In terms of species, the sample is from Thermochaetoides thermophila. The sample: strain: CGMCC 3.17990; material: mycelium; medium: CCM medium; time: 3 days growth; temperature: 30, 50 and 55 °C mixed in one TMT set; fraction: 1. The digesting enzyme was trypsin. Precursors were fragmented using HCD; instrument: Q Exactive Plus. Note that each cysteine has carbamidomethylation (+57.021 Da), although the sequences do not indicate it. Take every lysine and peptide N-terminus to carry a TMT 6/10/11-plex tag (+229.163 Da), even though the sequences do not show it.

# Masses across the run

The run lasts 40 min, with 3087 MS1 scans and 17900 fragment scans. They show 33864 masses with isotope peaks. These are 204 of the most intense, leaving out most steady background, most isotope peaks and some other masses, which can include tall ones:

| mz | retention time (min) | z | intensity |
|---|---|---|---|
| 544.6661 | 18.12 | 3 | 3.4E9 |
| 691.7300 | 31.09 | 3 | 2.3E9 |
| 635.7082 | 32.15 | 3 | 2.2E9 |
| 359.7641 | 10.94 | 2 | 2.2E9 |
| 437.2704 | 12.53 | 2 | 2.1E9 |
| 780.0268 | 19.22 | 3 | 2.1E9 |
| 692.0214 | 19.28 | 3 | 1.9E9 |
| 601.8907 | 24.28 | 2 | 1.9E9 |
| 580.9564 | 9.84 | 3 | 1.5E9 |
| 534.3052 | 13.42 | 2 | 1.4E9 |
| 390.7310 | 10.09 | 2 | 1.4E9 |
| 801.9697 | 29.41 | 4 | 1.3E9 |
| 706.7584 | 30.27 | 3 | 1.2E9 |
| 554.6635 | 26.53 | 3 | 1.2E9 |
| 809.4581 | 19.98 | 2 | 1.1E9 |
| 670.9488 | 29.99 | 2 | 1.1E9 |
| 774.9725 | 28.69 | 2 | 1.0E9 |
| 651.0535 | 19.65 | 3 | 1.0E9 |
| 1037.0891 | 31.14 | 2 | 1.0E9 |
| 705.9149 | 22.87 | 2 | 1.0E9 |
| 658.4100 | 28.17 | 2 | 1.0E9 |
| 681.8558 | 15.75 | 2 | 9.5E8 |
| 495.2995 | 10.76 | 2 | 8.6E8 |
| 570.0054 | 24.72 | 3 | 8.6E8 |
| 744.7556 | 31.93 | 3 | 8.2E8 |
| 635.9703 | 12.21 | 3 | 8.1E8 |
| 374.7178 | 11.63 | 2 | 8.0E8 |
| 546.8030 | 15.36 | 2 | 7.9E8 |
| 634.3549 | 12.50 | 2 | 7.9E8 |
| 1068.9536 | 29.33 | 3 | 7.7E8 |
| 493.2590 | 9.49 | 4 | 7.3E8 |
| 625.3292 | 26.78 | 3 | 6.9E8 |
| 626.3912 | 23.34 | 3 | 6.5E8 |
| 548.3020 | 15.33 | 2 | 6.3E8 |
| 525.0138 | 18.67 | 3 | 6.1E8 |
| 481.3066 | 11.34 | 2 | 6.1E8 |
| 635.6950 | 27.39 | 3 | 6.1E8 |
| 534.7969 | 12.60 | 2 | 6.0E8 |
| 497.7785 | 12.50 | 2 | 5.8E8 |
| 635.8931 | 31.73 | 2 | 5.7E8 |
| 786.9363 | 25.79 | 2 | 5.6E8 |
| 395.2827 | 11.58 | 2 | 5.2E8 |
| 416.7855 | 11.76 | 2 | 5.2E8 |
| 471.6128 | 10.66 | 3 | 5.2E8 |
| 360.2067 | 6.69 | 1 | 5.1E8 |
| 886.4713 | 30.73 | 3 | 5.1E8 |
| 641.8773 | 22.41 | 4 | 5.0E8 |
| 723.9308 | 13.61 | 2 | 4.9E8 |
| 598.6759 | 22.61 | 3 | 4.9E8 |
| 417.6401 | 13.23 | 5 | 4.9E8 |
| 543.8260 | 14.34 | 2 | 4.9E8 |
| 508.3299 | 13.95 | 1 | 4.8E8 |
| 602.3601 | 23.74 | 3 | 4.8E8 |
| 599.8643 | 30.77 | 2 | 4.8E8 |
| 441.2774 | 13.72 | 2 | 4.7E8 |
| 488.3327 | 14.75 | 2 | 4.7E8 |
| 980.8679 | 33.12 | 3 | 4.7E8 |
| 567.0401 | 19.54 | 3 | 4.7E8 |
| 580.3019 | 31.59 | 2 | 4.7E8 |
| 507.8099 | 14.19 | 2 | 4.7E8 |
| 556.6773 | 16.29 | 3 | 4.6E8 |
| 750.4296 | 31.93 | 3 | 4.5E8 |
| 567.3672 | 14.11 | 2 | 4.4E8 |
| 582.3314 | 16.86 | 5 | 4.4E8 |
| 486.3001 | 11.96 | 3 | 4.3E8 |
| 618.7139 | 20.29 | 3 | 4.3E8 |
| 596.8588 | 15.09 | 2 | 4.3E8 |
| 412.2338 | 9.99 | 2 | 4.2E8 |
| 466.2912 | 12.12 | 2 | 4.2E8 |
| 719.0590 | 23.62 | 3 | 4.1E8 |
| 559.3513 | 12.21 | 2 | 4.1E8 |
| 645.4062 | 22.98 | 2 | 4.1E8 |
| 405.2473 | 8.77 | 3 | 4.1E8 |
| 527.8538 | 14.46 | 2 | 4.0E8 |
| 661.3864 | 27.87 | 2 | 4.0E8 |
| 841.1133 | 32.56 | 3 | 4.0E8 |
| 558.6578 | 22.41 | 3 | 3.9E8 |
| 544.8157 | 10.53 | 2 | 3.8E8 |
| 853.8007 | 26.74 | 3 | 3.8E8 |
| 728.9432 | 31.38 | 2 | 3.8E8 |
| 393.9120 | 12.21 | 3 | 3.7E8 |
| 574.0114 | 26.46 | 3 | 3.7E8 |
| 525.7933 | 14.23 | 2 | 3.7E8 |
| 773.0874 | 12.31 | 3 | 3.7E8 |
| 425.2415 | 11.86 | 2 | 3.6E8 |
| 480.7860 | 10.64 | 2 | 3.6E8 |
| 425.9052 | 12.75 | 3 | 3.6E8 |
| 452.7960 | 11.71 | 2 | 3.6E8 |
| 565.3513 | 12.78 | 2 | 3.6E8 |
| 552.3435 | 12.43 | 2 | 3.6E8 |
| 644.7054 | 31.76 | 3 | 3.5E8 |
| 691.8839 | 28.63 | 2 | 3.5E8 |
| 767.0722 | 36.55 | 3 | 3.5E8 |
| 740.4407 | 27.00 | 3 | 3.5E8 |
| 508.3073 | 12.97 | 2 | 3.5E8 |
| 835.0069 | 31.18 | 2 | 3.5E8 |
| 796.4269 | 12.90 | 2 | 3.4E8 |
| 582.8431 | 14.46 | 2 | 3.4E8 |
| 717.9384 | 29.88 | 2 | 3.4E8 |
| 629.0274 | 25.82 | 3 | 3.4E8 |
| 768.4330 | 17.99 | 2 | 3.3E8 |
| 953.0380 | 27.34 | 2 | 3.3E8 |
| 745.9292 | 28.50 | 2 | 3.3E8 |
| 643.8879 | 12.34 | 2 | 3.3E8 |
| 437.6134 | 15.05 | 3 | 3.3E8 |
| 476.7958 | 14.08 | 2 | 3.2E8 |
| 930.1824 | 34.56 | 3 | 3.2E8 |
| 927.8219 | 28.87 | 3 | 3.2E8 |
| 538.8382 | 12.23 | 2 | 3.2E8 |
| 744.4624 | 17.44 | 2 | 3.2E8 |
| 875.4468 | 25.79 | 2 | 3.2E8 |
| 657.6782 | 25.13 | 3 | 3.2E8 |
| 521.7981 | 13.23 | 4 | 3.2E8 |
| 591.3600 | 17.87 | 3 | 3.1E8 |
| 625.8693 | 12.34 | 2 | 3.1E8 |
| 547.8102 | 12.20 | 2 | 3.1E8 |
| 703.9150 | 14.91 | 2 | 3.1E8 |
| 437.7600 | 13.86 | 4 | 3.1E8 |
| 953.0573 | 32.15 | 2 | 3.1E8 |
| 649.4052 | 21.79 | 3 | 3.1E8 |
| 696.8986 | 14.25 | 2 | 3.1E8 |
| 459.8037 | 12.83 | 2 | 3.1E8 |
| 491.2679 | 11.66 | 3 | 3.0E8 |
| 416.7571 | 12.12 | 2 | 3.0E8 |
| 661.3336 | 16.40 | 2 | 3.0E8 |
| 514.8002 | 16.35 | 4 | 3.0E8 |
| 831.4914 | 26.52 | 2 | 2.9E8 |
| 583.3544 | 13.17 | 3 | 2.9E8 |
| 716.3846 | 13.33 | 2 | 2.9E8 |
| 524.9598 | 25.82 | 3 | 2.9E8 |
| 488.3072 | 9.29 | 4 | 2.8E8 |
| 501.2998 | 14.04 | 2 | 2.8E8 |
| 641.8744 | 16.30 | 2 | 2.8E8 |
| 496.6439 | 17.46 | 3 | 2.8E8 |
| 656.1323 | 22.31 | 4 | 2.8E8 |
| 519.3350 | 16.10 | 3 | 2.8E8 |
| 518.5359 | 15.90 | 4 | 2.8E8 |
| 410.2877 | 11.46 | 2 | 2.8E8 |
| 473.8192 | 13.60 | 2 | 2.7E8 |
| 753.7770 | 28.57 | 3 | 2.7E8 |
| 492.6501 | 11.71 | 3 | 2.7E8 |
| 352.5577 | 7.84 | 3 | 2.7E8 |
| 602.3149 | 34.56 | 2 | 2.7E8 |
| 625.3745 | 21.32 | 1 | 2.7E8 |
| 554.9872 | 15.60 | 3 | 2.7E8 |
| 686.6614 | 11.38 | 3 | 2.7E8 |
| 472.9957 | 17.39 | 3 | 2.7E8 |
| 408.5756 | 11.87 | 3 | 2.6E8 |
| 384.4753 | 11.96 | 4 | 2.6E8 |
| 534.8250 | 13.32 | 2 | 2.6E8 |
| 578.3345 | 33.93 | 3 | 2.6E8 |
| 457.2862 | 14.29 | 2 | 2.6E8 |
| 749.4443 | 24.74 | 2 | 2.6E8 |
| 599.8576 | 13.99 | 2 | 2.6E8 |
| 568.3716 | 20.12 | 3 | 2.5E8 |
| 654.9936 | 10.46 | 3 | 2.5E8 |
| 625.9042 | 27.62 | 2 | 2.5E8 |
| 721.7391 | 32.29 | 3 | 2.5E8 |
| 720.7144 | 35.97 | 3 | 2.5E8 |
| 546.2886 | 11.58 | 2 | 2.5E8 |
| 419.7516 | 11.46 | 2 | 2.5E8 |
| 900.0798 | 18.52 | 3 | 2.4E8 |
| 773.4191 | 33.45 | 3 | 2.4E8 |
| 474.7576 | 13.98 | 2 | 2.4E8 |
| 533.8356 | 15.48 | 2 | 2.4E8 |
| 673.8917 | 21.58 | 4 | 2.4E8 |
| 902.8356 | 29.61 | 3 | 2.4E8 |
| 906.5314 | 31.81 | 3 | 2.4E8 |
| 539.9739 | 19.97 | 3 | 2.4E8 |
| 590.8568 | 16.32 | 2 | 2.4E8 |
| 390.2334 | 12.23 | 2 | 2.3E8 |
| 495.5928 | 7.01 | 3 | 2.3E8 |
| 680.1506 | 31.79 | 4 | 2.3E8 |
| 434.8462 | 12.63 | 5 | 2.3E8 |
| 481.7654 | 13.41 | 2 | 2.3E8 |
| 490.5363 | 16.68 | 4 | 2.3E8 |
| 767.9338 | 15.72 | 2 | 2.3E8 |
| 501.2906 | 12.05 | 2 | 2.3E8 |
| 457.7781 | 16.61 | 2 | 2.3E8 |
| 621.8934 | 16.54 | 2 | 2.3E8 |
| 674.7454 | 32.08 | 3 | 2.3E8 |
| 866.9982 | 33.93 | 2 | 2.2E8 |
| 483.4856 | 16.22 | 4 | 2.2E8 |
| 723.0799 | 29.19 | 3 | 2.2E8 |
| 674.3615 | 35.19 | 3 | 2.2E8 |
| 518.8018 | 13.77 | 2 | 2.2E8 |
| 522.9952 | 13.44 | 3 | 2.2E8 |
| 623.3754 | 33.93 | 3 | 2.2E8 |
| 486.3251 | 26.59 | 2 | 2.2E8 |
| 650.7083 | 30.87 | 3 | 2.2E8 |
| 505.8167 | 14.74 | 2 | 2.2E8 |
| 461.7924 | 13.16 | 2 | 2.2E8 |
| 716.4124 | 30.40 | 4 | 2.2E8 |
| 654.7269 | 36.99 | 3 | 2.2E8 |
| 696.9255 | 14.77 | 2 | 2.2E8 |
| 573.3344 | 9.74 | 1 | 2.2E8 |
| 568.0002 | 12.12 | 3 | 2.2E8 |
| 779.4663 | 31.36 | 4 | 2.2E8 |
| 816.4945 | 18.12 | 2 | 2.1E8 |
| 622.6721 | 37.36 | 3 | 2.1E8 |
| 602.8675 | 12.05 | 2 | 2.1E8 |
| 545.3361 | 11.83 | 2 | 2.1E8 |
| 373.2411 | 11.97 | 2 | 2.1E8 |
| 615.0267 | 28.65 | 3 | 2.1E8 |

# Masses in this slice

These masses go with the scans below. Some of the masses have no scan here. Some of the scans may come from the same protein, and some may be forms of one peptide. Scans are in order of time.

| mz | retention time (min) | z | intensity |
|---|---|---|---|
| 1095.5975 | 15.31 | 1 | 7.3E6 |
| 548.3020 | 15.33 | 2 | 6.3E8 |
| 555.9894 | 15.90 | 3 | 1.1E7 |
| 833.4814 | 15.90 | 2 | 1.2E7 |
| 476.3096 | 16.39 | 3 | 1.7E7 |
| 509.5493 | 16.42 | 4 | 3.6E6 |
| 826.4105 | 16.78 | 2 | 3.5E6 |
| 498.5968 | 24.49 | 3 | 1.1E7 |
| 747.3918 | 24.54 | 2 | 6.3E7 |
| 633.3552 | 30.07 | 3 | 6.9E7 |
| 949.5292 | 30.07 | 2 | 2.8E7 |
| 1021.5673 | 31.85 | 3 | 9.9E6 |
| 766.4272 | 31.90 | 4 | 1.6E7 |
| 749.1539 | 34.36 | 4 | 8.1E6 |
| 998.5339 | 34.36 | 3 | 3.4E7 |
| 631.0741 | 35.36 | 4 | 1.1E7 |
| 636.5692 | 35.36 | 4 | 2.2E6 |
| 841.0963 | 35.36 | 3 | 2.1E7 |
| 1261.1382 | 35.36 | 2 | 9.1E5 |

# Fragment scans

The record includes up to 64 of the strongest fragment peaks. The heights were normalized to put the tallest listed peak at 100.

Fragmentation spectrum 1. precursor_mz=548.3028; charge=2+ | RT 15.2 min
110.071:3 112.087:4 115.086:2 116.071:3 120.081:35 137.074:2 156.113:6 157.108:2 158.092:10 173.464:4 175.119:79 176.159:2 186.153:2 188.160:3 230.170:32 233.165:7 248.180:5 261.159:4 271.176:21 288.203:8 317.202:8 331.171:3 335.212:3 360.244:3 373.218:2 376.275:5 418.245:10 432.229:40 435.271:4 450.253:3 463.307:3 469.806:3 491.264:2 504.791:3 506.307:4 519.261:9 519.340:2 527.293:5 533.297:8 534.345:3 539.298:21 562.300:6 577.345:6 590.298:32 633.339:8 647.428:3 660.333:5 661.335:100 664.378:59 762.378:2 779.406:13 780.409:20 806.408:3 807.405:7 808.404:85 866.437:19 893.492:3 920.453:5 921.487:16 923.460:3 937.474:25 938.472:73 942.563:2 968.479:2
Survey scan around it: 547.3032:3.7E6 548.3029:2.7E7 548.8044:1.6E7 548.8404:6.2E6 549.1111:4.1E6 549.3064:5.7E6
Best candidate: SDSAAFIR
Assignment confidence: firm
Protein: Carboxylic ester hydrolase (CTHT_0020750, G0S3E7, Chaetomium thermophilum)
Fragment annotation: 661.335 -> b5, 808.404 -> b6, 175.119 -> y1, 664.378 -> y6, 432.229 -> b2, 120.081 -> imm. F, 590.298 -> b4, 230.170 -> tag ion, 539.298 -> precursor-H2O++, 271.176 -> y2-NH3, 780.409 -> a6, 921.487 -> b7, 779.406 -> y7, 158.092 -> y1-NH3, 418.245 -> y3-NH3, 519.261 -> b3, 633.339 -> a5, 317.202 -> b1, 288.203 -> y2, 233.165 -> internal FI-CO, 562.300 -> a4, 577.345 -> y5, 112.087 -> imm. R-NH3, 506.307 -> y4, 261.159 -> internal FI, 435.271 -> y3, 893.492 -> a7, 157.108 -> y1-H2O, 762.378 -> y7-NH3, 491.264 -> a3

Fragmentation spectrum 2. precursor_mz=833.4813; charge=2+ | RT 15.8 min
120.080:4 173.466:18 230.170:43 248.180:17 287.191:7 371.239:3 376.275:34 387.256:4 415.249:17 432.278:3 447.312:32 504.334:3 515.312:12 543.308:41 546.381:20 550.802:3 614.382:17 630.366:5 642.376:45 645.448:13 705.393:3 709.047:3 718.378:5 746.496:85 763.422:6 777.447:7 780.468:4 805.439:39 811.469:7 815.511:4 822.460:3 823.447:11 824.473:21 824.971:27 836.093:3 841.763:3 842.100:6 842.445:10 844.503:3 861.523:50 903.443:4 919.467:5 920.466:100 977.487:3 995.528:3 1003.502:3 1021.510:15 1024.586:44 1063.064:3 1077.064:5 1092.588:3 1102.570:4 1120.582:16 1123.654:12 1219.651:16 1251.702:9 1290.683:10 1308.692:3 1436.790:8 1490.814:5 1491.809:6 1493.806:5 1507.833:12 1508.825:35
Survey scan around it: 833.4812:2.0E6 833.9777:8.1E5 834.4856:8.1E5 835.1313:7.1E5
Best candidate: GQQVYN(+0.98)TVVAK
Assignment confidence: firm
Protein: Carboxylic ester hydrolase (CTHT_0020750, G0S3E7, Chaetomium thermophilum)
Fragment annotation: 920.466 -> b6, 746.496 -> y5, 861.523 -> y6, 642.376 -> b4, 1024.586 -> y7, 230.170 -> tag ion, 543.308 -> b3, 805.439 -> b5, 376.275 -> y1, 447.312 -> y2, 824.971 -> precursor-NH3++, 824.473 -> precursor-H2O++, 546.381 -> y3, 614.382 -> a4, 415.249 -> b2, 1120.582 -> b8, 1219.651 -> b9, 1021.510 -> b7, 645.448 -> y4, 515.312 -> a3, 1123.654 -> y8, 1290.683 -> b10, 1251.702 -> y9, 777.447 -> a5, 287.191 -> b1, 387.256 -> a2, 903.443 -> b6-NH3, 1102.570 -> b8-H2O, 844.503 -> y6-NH3, 1092.588 -> a8, 1003.502 -> b7-H2O

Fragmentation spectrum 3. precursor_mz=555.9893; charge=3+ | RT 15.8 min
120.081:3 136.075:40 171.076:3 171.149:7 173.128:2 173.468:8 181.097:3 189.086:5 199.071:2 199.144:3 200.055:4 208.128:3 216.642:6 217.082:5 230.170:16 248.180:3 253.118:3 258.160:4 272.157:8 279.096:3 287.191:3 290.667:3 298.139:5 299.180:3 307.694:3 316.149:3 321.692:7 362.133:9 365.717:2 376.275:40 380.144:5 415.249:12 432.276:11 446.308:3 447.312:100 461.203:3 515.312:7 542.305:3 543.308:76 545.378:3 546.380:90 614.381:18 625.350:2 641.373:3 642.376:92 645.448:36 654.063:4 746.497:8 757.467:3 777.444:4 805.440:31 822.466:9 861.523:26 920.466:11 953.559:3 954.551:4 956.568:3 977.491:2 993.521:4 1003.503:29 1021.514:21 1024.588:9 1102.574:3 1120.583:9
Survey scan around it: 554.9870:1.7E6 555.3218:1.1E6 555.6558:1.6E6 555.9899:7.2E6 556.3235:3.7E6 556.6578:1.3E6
Same neutral mass as scan 2, in a different charge state and at about the same time. Recurring here: that scan's b8, y1, y2, y3, y4, y5, y6 and y7.
Best candidate: GQQVYN(+0.98)TVVAK
Assignment confidence: firm
Protein: Carboxylic ester hydrolase (CTHT_0020750, G0S3E7, Chaetomium thermophilum)
Fragment annotation: 447.312 -> y2, 642.376 -> b4, 546.380 -> y3, 543.308 -> b3, 136.075 -> imm. Y, 376.275 -> y1, 645.448 -> y4, 805.440 -> b5, 1003.503 -> b7-H2O, 861.523 -> y6, 1021.514 -> b7, 614.381 -> a4, 230.170 -> tag ion, 415.249 -> b2, 920.466 -> b6, 1024.588 -> y7, 362.133 -> internal YN(+0.98)T-H2O, 1120.583 -> b8, 746.497 -> y5, 171.149 -> internal VV-CO, 515.312 -> a3, 298.139 -> internal N(+0.98)TV-H2O, 189.086 -> internal N(+0.98)T-CO, 380.144 -> internal YN(+0.98)T, 217.082 -> internal N(+0.98)T, 777.444 -> a5, 993.521 -> a7, 1102.574 -> b8-H2O, 199.144 -> internal VV, 316.149 -> internal N(+0.98)TV, 287.191 -> b1, 279.096 -> internal YN(+0.98), 625.350 -> b4-NH3, 199.071 -> internal N(+0.98)T-H2O

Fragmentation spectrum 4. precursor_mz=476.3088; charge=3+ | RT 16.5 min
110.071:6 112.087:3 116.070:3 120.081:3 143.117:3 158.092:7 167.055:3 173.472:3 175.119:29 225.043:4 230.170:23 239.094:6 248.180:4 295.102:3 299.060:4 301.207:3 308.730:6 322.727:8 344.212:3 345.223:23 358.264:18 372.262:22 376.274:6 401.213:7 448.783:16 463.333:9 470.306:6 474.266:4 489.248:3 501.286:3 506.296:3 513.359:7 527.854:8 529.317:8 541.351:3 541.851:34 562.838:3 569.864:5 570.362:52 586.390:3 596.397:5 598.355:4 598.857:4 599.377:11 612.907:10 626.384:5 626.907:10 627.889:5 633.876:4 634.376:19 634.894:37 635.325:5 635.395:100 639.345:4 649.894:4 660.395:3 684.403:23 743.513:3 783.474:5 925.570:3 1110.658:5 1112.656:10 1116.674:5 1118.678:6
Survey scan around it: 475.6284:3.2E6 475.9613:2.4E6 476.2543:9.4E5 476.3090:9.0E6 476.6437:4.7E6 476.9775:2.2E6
Best candidate: GKVPLEGIR
Assignment confidence: firm
Protein: Small COPII coat GTPase SAR1 (CTHT_0024190, G0S5B2, Chaetomium thermophilum)
Fragment annotation: 570.362 -> b7++, 541.851 -> b6++, 175.119 -> y1, 230.170 -> tag ion, 684.403 -> y6, 345.223 -> y3, 372.262 -> b3++, 626.907 -> b8++, 322.727 -> b2++, 158.092 -> y1-NH3, 470.306 -> precursor-H2O+++, 783.474 -> y7, 474.266 -> y4, 112.087 -> imm. R-NH3, 743.513 -> b3

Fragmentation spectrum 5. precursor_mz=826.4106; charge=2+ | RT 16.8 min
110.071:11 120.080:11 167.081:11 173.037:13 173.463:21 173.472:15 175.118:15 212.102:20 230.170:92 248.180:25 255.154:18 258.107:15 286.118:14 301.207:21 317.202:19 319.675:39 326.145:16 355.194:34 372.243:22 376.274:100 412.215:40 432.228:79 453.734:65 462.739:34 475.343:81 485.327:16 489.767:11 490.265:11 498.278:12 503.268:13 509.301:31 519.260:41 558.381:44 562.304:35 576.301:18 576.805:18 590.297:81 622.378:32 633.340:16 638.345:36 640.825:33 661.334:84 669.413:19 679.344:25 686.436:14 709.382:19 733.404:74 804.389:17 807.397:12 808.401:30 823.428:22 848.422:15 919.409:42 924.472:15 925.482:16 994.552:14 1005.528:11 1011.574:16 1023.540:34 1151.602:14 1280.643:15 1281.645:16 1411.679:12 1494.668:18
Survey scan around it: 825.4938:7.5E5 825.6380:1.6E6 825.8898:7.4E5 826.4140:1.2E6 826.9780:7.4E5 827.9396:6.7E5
Best candidate: AGCSGAADTLACLR
Assignment confidence: good
Protein: Carboxylic ester hydrolase (CTHT_0020750, G0S3E7, Chaetomium thermophilum)
Fragment annotation: 230.170 -> tag ion, 733.404 -> y6, 919.409 -> b8, 301.207 -> b1, 804.389 -> b7, 848.422 -> y7, 175.118 -> y1, 490.265 -> a3

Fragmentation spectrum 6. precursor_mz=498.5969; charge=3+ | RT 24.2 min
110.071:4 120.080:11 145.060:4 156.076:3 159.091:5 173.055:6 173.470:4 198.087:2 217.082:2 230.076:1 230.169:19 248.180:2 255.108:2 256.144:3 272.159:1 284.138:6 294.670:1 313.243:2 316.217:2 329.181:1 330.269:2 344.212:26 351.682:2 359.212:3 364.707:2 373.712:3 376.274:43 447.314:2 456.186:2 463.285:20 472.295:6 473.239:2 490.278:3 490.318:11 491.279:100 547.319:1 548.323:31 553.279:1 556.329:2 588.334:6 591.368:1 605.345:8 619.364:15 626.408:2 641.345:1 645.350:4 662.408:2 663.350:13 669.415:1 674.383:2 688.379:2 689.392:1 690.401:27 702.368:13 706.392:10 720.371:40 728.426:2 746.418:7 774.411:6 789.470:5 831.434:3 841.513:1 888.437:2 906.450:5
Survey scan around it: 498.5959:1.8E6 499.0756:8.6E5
Best candidate: NFPWGDGDK
Assignment confidence: firm
Protein: Cytochrome c oxidase subunit 13, mitochondrial (CTHT_0011870, G0S103, Chaetomium thermophilum)
Fragment annotation: 491.279 -> b2, 376.274 -> y1, 720.371 -> y5, 548.323 -> y3, 344.212 -> b1, 463.285 -> a2, 230.169 -> tag ion, 663.350 -> y4, 120.080 -> imm. F, 746.418 -> a4, 173.055 -> internal GD, 774.411 -> b4, 588.334 -> b3, 284.138 -> internal PW, 906.450 -> y6, 159.091 -> imm. W, 145.060 -> internal GD-CO, 256.144 -> internal PW-CO, 831.434 -> b5, 316.217 -> a1, 888.437 -> y6-H2O, 351.682 -> y5-H2O++, 456.186 -> internal PWGD, 230.076 -> internal GDG

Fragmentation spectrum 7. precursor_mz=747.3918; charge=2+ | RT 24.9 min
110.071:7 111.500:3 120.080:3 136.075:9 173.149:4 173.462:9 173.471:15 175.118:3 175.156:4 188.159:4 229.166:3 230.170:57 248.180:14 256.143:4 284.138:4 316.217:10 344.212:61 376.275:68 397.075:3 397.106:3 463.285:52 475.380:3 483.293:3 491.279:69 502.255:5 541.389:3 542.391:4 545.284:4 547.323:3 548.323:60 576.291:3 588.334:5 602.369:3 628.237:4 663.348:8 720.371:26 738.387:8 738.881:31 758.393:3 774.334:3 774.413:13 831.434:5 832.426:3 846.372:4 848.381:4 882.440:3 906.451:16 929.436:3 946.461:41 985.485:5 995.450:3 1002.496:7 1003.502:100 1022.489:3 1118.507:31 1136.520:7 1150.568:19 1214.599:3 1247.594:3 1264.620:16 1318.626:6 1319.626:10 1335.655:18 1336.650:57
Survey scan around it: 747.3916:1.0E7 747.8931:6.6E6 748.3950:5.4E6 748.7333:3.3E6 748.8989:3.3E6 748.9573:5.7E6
The same neutral mass as scan 6, at another charge. Recurring here: that scan's b3, b4, b5, y1, y3, y4, y5 and y6.
Best candidate: NFPWGDGDK
Assignment confidence: firm
Protein: Cytochrome c oxidase subunit 13, mitochondrial (CTHT_0011870, G0S103, Chaetomium thermophilum)
Fragment annotation: 491.279 -> b2, 376.275 -> y1, 344.212 -> b1, 548.323 -> y3, 230.170 -> tag ion, 463.285 -> a2, 946.461 -> b6, 1118.507 -> b8, 738.881 -> precursor-NH3++, 720.371 -> y5, 1150.568 -> y8, 906.451 -> y6, 774.413 -> b4, 316.217 -> a1, 663.348 -> y4, 738.387 -> precursor-H2O++, 502.255 -> y7++, 588.334 -> b3, 831.434 -> b5, 284.138 -> internal PW, 628.237 -> internal PWGDGD, 256.143 -> internal PW-CO, 929.436 -> b6-NH3, 120.080 -> imm. F

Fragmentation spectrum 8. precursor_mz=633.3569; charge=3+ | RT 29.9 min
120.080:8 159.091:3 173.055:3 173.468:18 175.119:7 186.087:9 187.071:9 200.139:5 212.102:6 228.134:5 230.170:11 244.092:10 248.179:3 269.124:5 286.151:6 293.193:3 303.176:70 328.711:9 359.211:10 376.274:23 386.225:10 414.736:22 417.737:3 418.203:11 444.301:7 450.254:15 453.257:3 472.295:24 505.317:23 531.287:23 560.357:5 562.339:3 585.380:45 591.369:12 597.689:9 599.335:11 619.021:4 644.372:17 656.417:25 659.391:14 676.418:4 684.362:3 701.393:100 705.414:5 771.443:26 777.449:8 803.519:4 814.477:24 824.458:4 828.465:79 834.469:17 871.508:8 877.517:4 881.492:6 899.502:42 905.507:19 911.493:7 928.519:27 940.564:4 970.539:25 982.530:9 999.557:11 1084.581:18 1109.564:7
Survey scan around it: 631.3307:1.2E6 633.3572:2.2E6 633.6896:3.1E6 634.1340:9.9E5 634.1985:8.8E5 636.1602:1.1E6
Best candidate: EILADGAANLGLLDQR
Assignment confidence: firm
Protein: Carboxylic ester hydrolase (CTHT_0020750, G0S3E7, Chaetomium thermophilum)
Fragment annotation: 701.393 -> y6, 828.465 -> b6, 303.176 -> y2, 585.380 -> b3, 899.502 -> b7, 928.519 -> y8, 771.443 -> b5, 970.539 -> b8, 656.417 -> b4, 472.295 -> b2, 814.477 -> y7, 531.287 -> y4, 1084.581 -> b9, 644.372 -> y5, 418.203 -> y3, 230.170 -> tag ion, 999.557 -> y9, 244.092 -> internal DQ, 359.211 -> b1, 982.530 -> y9-NH3, 186.087 -> internal AN, 187.071 -> internal AD, 871.508 -> a7, 175.119 -> y1, 444.301 -> a2, 911.493 -> y8-NH3, 881.492 -> b7-H2O, 286.151 -> y2-NH3, 200.139 -> internal NL-CO, 228.134 -> internal NL, 684.362 -> y6-NH3, 173.055 -> internal DG

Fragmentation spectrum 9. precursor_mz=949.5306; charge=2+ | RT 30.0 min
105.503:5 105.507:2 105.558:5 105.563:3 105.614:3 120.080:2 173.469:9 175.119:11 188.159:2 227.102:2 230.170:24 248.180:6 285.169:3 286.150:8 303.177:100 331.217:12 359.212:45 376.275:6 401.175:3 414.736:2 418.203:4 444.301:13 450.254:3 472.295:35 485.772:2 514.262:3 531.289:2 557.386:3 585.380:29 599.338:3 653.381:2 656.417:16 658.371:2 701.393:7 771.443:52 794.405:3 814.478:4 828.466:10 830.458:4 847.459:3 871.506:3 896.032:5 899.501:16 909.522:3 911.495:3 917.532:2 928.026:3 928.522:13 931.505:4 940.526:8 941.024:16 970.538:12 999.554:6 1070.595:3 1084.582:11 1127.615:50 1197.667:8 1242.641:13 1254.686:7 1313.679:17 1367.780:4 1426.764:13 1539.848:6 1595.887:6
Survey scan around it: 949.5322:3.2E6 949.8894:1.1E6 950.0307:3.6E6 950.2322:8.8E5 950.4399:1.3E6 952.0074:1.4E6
Same neutral mass as scan 8, at another charge and at about the same time. Recurring here: that scan's y1, y2, y3, y4, y6, y7, y8 and y9.
Best candidate: EILADGAANLGLLDQR
Assignment confidence: firm
Protein: Carboxylic ester hydrolase (CTHT_0020750, G0S3E7, Chaetomium thermophilum)
Fragment annotation: 303.177 -> y2, 771.443 -> b5, 1127.615 -> y11, 359.212 -> b1, 472.295 -> b2, 585.380 -> b3, 230.170 -> tag ion, 1313.679 -> y13, 656.417 -> b4, 899.501 -> b7, 941.024 -> precursor-NH3++, 1426.764 -> y14, 928.522 -> y8, 444.301 -> a2, 1242.641 -> y12, 331.217 -> a1, 970.538 -> b8, 1084.582 -> b9, 175.119 -> y1, 828.466 -> b6, 1197.667 -> b10, 940.526 -> precursor-H2O++, 286.150 -> y2-NH3, 701.393 -> y6, 1254.686 -> b11, 1539.848 -> y15, 1595.887 -> b14, 999.554 -> y9, 1367.780 -> b12, 418.203 -> y3, 814.478 -> y7, 1070.595 -> y10, 401.175 -> y3-NH3, 871.506 -> a7, 557.386 -> a3, 285.169 -> y2-H2O, 514.262 -> y4-NH3, 911.495 -> y8-NH3, 531.289 -> y4

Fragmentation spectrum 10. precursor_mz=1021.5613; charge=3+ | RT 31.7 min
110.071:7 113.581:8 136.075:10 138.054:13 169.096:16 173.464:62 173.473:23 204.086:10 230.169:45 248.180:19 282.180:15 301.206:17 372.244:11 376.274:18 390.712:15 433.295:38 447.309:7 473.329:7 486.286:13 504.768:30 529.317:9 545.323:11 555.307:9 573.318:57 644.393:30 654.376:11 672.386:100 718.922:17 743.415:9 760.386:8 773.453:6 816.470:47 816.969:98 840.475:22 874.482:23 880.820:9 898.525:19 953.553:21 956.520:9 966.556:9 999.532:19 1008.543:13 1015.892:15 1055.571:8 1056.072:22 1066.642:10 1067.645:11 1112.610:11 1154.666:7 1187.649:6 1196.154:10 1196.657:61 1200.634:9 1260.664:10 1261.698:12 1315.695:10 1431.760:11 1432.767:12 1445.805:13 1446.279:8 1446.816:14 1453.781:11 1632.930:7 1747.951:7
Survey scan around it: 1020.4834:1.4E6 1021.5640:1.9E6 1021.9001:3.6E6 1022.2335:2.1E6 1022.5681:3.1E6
Best candidate: AANSVPAILSYN(+0.98)SVALSYLPRPDGK
Assignment confidence: good
Protein: Carboxylic ester hydrolase (CTHT_0020750, G0S3E7, Chaetomium thermophilum)
Fragment annotation: 672.386 -> b5, 573.318 -> b4, 816.470 -> y13++, 230.169 -> tag ion, 433.295 -> y2, 644.393 -> a5, 840.475 -> b7, 953.553 -> b8, 898.525 -> y6, 376.274 -> y1, 301.206 -> b1, 1015.892 -> precursor-NH3+++, 282.180 -> internal PAI, 486.286 -> b3, 1261.698 -> y9, 1432.767 -> b12 13C, 1431.760 -> b12, 545.323 -> a4, 654.376 -> b5-H2O, 1067.645 -> b9 13C, 372.244 -> b2, 1196.154 -> y20++, 1066.642 -> b9, 136.075 -> imm. Y, 1315.695 -> b23++, 555.307 -> b4-H2O, 1055.571 -> y17++, 1187.649 -> y20-NH3++

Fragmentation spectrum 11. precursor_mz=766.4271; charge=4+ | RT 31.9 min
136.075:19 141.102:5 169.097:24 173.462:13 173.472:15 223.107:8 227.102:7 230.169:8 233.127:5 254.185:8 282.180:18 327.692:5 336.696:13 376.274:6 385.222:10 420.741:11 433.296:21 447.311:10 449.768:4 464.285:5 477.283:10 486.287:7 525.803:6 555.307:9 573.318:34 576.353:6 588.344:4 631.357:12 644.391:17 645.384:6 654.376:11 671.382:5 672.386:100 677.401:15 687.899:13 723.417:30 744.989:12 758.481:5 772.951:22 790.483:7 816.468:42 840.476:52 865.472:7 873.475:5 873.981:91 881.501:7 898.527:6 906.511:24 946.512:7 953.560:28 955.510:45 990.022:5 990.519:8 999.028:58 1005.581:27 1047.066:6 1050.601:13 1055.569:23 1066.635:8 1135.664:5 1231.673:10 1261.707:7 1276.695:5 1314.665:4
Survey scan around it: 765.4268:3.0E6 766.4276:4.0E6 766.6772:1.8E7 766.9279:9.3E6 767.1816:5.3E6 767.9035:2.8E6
Same neutral mass as scan 10, in a different charge state and at about the same time. Recurring here: scan 10's b8, b9, y1, y2, y6, y9, y13++ and y17++.
Best candidate: AANSVPAILSYN(+0.98)SVALSYLPRPDGK
Assignment confidence: firm
Protein: Carboxylic ester hydrolase (CTHT_0020750, G0S3E7, Chaetomium thermophilum)
Fragment annotation: 672.386 -> b5, 873.981 -> y14++, 999.028 -> y16++, 840.476 -> b7, 955.510 -> y15++, 816.468 -> y13++, 573.318 -> b4, 723.417 -> y11++, 953.560 -> b8, 169.097 -> internal PA, 1055.569 -> y17++, 772.951 -> y12++, 433.296 -> y2, 136.075 -> imm. Y, 282.180 -> internal PAI, 644.391 -> a5, 687.899 -> y10++, 631.357 -> y9++, 654.376 -> b5-H2O, 555.307 -> b4-H2O, 990.519 -> y16-NH3++, 1066.635 -> b9, 230.169 -> tag ion, 865.472 -> y14-NH3++, 946.512 -> y15-H2O++, 881.501 -> y6-NH3, 1261.707 -> y9, 486.287 -> b3, 376.274 -> y1, 1047.066 -> y17-NH3++, 898.527 -> y6, 990.022 -> y16-H2O++, 141.102 -> internal PA-CO, 1135.664 -> b10-H2O, 449.768 -> y6++

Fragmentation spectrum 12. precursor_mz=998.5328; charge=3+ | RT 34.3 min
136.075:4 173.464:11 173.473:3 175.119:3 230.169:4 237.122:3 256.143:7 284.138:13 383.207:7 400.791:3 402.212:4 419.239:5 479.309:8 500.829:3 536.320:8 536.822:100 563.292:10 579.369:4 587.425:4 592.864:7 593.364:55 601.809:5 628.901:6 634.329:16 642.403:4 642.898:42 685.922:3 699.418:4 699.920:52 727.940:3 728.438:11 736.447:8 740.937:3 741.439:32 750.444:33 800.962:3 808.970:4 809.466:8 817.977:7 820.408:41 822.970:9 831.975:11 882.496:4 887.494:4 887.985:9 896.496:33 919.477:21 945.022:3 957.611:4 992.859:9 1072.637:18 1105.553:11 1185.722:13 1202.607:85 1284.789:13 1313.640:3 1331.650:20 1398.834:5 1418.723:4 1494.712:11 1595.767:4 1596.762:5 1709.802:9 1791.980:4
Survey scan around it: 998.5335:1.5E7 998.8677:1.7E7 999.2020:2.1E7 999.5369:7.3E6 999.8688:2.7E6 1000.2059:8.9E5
Best candidate: KQLEDLVNTYEPWVWAGSPFR
Assignment confidence: firm
Protein: Carboxylic ester hydrolase (CTHT_0020750, G0S3E7, Chaetomium thermophilum)
Fragment annotation: 536.822 -> b5++, 1202.607 -> y10, 593.364 -> b6++, 699.920 -> b8++, 642.898 -> b7++, 820.408 -> y7, 896.496 -> b11++, 750.444 -> b9++, 741.439 -> b9-H2O++, 919.477 -> y8, 1331.650 -> y11, 1072.637 -> b5, 634.329 -> y6, 1185.722 -> b6, 284.138 -> internal PW, 1284.789 -> b7, 1494.712 -> y12, 831.975 -> b10++, 1105.553 -> y9, 563.292 -> y5, 822.970 -> b10-H2O++, 887.985 -> b11-NH3++, 992.859 -> precursor-NH3+++, 1709.802 -> y14, 479.309 -> b4++, 383.207 -> internal PWV, 256.143 -> internal PW-CO, 601.809 -> y10++, 419.239 -> y3, 1398.834 -> b8, 1596.762 -> y13 13C, 1595.767 -> y13, 136.075 -> imm. Y, 957.611 -> b4, 887.494 -> b11-H2O++, 1791.980 -> b11, 230.169 -> tag ion, 587.425 -> b1, 402.212 -> y3-NH3, 945.022 -> b12++, 175.119 -> y1, 1313.640 -> y11-H2O

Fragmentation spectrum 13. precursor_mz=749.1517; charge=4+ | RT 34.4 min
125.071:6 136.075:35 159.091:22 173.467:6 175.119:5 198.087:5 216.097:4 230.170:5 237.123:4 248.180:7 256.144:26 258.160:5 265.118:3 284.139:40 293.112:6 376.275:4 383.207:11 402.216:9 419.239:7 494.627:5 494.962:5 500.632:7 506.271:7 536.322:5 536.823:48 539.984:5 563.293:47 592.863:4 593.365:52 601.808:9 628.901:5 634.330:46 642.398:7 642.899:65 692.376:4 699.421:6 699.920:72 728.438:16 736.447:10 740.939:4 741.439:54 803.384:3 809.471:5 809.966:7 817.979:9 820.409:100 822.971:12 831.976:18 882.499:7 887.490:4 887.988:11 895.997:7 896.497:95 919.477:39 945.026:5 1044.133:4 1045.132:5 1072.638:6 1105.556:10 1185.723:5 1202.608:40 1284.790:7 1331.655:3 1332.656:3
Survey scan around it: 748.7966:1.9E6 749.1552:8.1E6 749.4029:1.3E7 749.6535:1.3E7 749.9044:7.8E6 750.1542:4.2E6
Same neutral mass as scan 12, in a different charge state and at about the same time. Shared peaks include scan 12's y5, y6, y7, y8, y9, y10, y10++ and y11.
Best candidate: KQLEDLVNTYEPWVWAGSPFR
Assignment confidence: firm
Protein: Carboxylic ester hydrolase (CTHT_0020750, G0S3E7, Chaetomium thermophilum)
Fragment annotation: 820.409 -> y7, 896.497 -> b11++, 699.920 -> b8++, 642.899 -> b7++, 741.439 -> b9-H2O++, 593.365 -> b6++, 536.823 -> b5++, 563.293 -> y5, 634.330 -> y6, 284.139 -> internal PW, 1202.608 -> y10, 919.477 -> y8, 136.075 -> imm. Y, 256.144 -> internal PW-CO, 159.091 -> imm. W, 831.976 -> b10++, 822.971 -> b10-H2O++, 383.207 -> internal PWV, 887.988 -> b11-NH3++, 1105.556 -> y9, 601.808 -> y10++, 402.216 -> y3-NH3, 419.239 -> y3, 1284.790 -> b7, 506.271 -> y4, 1072.638 -> b5, 293.112 -> internal YE, 175.119 -> y1, 198.087 -> internal NT-H2O, 945.026 -> b12++, 230.170 -> tag ion, 1185.723 -> b6, 887.490 -> b11-H2O++, 237.123 -> internal TY-CO, 216.097 -> internal NT, 265.118 -> internal TY, 1332.656 -> y11 13C, 1331.655 -> y11, 803.384 -> y7-NH3

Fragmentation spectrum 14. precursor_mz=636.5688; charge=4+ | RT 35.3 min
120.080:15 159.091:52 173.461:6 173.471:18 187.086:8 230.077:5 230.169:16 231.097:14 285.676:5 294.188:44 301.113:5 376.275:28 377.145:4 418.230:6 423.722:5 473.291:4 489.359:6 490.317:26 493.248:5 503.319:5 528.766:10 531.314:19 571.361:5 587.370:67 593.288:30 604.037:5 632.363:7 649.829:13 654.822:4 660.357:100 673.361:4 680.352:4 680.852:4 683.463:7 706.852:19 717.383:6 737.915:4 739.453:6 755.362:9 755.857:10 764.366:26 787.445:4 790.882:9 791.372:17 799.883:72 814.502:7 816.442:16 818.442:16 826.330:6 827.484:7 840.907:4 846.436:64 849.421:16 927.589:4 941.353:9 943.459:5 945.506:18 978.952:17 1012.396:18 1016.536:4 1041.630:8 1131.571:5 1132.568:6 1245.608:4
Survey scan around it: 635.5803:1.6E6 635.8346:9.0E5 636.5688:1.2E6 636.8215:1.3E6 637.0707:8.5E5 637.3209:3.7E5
Best candidate: no reliable match

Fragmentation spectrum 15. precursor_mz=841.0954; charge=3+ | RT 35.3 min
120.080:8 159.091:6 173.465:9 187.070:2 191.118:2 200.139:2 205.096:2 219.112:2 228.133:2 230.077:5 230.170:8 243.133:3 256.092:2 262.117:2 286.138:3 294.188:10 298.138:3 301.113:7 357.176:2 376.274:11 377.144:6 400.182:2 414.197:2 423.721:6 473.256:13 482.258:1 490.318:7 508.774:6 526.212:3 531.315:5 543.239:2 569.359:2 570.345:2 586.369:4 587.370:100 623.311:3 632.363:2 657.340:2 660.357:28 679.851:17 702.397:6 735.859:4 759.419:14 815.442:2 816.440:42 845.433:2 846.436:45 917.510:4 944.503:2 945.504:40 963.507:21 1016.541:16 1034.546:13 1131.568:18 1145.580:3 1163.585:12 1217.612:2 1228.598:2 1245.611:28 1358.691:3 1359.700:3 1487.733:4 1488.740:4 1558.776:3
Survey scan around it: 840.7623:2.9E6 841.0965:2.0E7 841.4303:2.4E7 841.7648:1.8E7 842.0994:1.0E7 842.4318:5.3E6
Best candidate: MGLEWVADNIEAFGGDPNK
Assignment confidence: firm
Protein: Carboxylic ester hydrolase (CTHT_0020750, G0S3E7, Chaetomium thermophilum)
Fragment annotation: 587.370 -> y3, 846.436 -> b5, 816.440 -> y6, 945.504 -> b6, 1245.611 -> b9, 660.357 -> b4, 963.507 -> y7, 1131.568 -> b8, 1016.541 -> b7, 759.419 -> y5, 473.256 -> y7-H2O++, 1034.546 -> y8, 1163.585 -> y9, 376.274 -> y1, 294.188 -> y3++, 230.170 -> tag ion, 120.080 -> imm. F, 301.113 -> internal ADN, 490.318 -> y2, 159.091 -> imm. W, 702.397 -> y4, 377.144 -> internal FGGD, 508.774 -> y8-H2O++, 230.077 -> internal DN, 531.315 -> b3, 1488.740 -> b11 13C, 1487.733 -> b11, 917.510 -> a6, 1359.700 -> b10 13C, 1358.691 -> b10, 243.133 -> internal LE, 1145.580 -> y9-H2O, 1558.776 -> b12, 286.138 -> internal VAD, 400.182 -> internal VADN, 191.118 -> internal AF-CO, 414.197 -> internal ADNI, 228.133 -> internal NI, 187.070 -> internal AD, 205.096 -> internal FG, 200.139 -> internal NI-CO, 570.345 -> y3-NH3, 357.176 -> internal NIE, 219.112 -> internal AF, 569.359 -> y3-H2O, 262.117 -> internal FGG, 632.363 -> a4, 1217.612 -> a9, 482.258 -> y7++

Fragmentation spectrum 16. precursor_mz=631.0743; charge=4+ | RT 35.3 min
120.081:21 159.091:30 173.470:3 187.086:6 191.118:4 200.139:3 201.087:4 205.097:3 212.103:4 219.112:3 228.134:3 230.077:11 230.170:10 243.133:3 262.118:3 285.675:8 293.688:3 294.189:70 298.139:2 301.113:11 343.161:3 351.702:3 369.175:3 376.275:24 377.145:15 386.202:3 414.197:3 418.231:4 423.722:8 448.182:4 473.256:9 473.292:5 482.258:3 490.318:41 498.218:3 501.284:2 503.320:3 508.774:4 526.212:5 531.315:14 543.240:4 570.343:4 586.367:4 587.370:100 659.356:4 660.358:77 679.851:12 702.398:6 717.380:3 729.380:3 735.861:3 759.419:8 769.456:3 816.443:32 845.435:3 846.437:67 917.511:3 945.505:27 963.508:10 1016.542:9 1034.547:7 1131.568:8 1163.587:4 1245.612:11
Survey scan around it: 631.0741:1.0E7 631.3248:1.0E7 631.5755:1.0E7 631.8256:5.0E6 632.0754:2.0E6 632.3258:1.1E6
Same neutral mass as scan 15, in a different charge state and at about the same time. The peaks in common include that scan's y3++, y4, y5, y6, y7, y7++, y8 and y9.
Best candidate: MGLEWVADNIEAFGGDPNK
Assignment confidence: firm
Protein: Carboxylic ester hydrolase (CTHT_0020750, G0S3E7, Chaetomium thermophilum)
Fragment annotation: 587.370 -> y3, 660.358 -> b4, 294.189 -> y3++, 846.437 -> b5, 490.318 -> y2, 816.443 -> y6, 159.091 -> imm. W, 945.505 -> b6, 376.275 -> y1, 120.081 -> imm. F, 377.145 -> internal FGGD, 531.315 -> b3, 1245.612 -> b9, 301.113 -> internal ADN, 230.077 -> internal DN, 963.508 -> y7, 230.170 -> tag ion, 473.256 -> y7-H2O++, 1016.542 -> b7, 1131.568 -> b8, 285.675 -> y3-NH3++, 759.419 -> y5, 1034.547 -> y8, 702.398 -> y4, 473.292 -> y2-NH3, 508.774 -> y8-H2O++, 191.118 -> internal AF-CO, 570.343 -> y3-NH3, 418.231 -> b2, 212.103 -> internal PN, 1163.587 -> y9, 201.087 -> internal EA, 414.197 -> internal ADNI, 205.097 -> internal FG, 219.112 -> internal AF, 200.139 -> internal NI-CO, 343.161 -> internal DNI, 503.320 -> a3, 243.133 -> internal LE, 262.118 -> internal FGG, 917.511 -> a6, 228.134 -> internal NI, 482.258 -> y7++, 351.702 -> y4++

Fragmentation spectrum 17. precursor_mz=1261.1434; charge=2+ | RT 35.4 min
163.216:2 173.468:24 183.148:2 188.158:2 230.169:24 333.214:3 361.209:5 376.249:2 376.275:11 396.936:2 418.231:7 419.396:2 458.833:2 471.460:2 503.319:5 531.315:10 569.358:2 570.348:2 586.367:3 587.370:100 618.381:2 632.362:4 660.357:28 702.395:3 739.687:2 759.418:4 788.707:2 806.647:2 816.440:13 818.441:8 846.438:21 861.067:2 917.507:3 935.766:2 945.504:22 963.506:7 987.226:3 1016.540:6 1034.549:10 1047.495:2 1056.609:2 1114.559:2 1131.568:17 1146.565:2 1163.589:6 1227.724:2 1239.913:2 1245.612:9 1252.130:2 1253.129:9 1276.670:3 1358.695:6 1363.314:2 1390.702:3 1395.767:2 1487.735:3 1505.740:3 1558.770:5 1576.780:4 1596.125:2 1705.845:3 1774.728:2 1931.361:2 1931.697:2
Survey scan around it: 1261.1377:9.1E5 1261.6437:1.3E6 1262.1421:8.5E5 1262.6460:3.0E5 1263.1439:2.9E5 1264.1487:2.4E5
Same neutral mass as scan 16, in a different charge state and at about the same time. The peaks in common include scan 16's y1, y3, y4, y5, y6, y7, y8 and y9.
Best candidate: MGLEWVADNIEAFGGDPNK
Assignment confidence: firm
Protein: Carboxylic ester hydrolase (CTHT_0020750, G0S3E7, Chaetomium thermophilum)
Fragment annotation: 587.370 -> y3, 660.357 -> b4, 230.169 -> tag ion, 945.504 -> b6, 846.438 -> b5, 1131.568 -> b8, 816.440 -> y6, 376.275 -> y1, 531.315 -> b3, 1034.549 -> y8, 1245.612 -> b9, 818.441 -> a5, 963.506 -> y7, 418.231 -> b2, 1016.540 -> b7, 1163.589 -> y9, 1358.695 -> b10, 361.209 -> b1, 503.319 -> a3, 1558.770 -> b12, 1576.780 -> y13, 632.362 -> a4, 759.418 -> y5, 917.507 -> a6, 1390.702 -> y11, 702.395 -> y4, 1487.735 -> b11, 1705.845 -> b13, 333.214 -> a1, 1276.670 -> y10, 1505.740 -> y12, 1252.130 -> precursor-H2O++, 569.358 -> y3-H2O, 570.348 -> y3-NH3, 1146.565 -> y9-NH3

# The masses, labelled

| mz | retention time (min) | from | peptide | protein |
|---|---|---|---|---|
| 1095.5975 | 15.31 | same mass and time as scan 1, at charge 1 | SDSAAFIR | Carboxylic ester hydrolase (G0S3E7) |
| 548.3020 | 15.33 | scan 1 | SDSAAFIR | Carboxylic ester hydrolase (G0S3E7) |
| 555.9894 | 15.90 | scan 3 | GQQVYN(+0.98)TVVAK | Carboxylic ester hydrolase (G0S3E7) |
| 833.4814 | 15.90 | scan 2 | GQQVYN(+0.98)TVVAK | Carboxylic ester hydrolase (G0S3E7) |
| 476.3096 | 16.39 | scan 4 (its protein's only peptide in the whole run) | GKVPLEGIR | Small COPII coat GTPase SAR1 (G0S5B2) (rests on one peptide) |
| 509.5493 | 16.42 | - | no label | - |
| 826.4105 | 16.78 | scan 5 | AGCSGAADTLACLR | Carboxylic ester hydrolase (G0S3E7) |
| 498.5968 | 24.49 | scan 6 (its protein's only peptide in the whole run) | NFPWGDGDK | Cytochrome c oxidase subunit 13, mitochondrial (G0S103) (rests on one peptide) |
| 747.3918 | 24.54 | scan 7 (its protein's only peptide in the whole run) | NFPWGDGDK | Cytochrome c oxidase subunit 13, mitochondrial (G0S103) (rests on one peptide) |
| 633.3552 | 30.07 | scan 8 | EILADGAANLGLLDQR | Carboxylic ester hydrolase (G0S3E7) |
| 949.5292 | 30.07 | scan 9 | EILADGAANLGLLDQR | Carboxylic ester hydrolase (G0S3E7) |
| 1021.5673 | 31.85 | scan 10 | AANSVPAILSYN(+0.98)SVALSYLPRPDGK | Carboxylic ester hydrolase (G0S3E7) |
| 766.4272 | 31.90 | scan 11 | AANSVPAILSYN(+0.98)SVALSYLPRPDGK | Carboxylic ester hydrolase (G0S3E7) |
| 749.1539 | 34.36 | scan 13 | KQLEDLVNTYEPWVWAGSPFR | Carboxylic ester hydrolase (G0S3E7) |
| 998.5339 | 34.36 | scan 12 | KQLEDLVNTYEPWVWAGSPFR | Carboxylic ester hydrolase (G0S3E7) |
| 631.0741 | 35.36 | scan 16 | MGLEWVADNIEAFGGDPNK | Carboxylic ester hydrolase (G0S3E7) |
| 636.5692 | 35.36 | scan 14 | no label | - |
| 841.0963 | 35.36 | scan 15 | MGLEWVADNIEAFGGDPNK | Carboxylic ester hydrolase (G0S3E7) |
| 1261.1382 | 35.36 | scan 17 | MGLEWVADNIEAFGGDPNK | Carboxylic ester hydrolase (G0S3E7) |

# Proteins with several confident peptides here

- Scans 1, 2, 3, 5, 8, 9, 10, 11, 12, 13, 15, 16 and 17: 7 peptides of Carboxylic ester hydrolase (CTHT_0020750, G0S3E7, Chaetomium thermophilum). These scans cover residues 198-232, 285-309, 319-343, 403-423 and 561-568 of its 576 residues.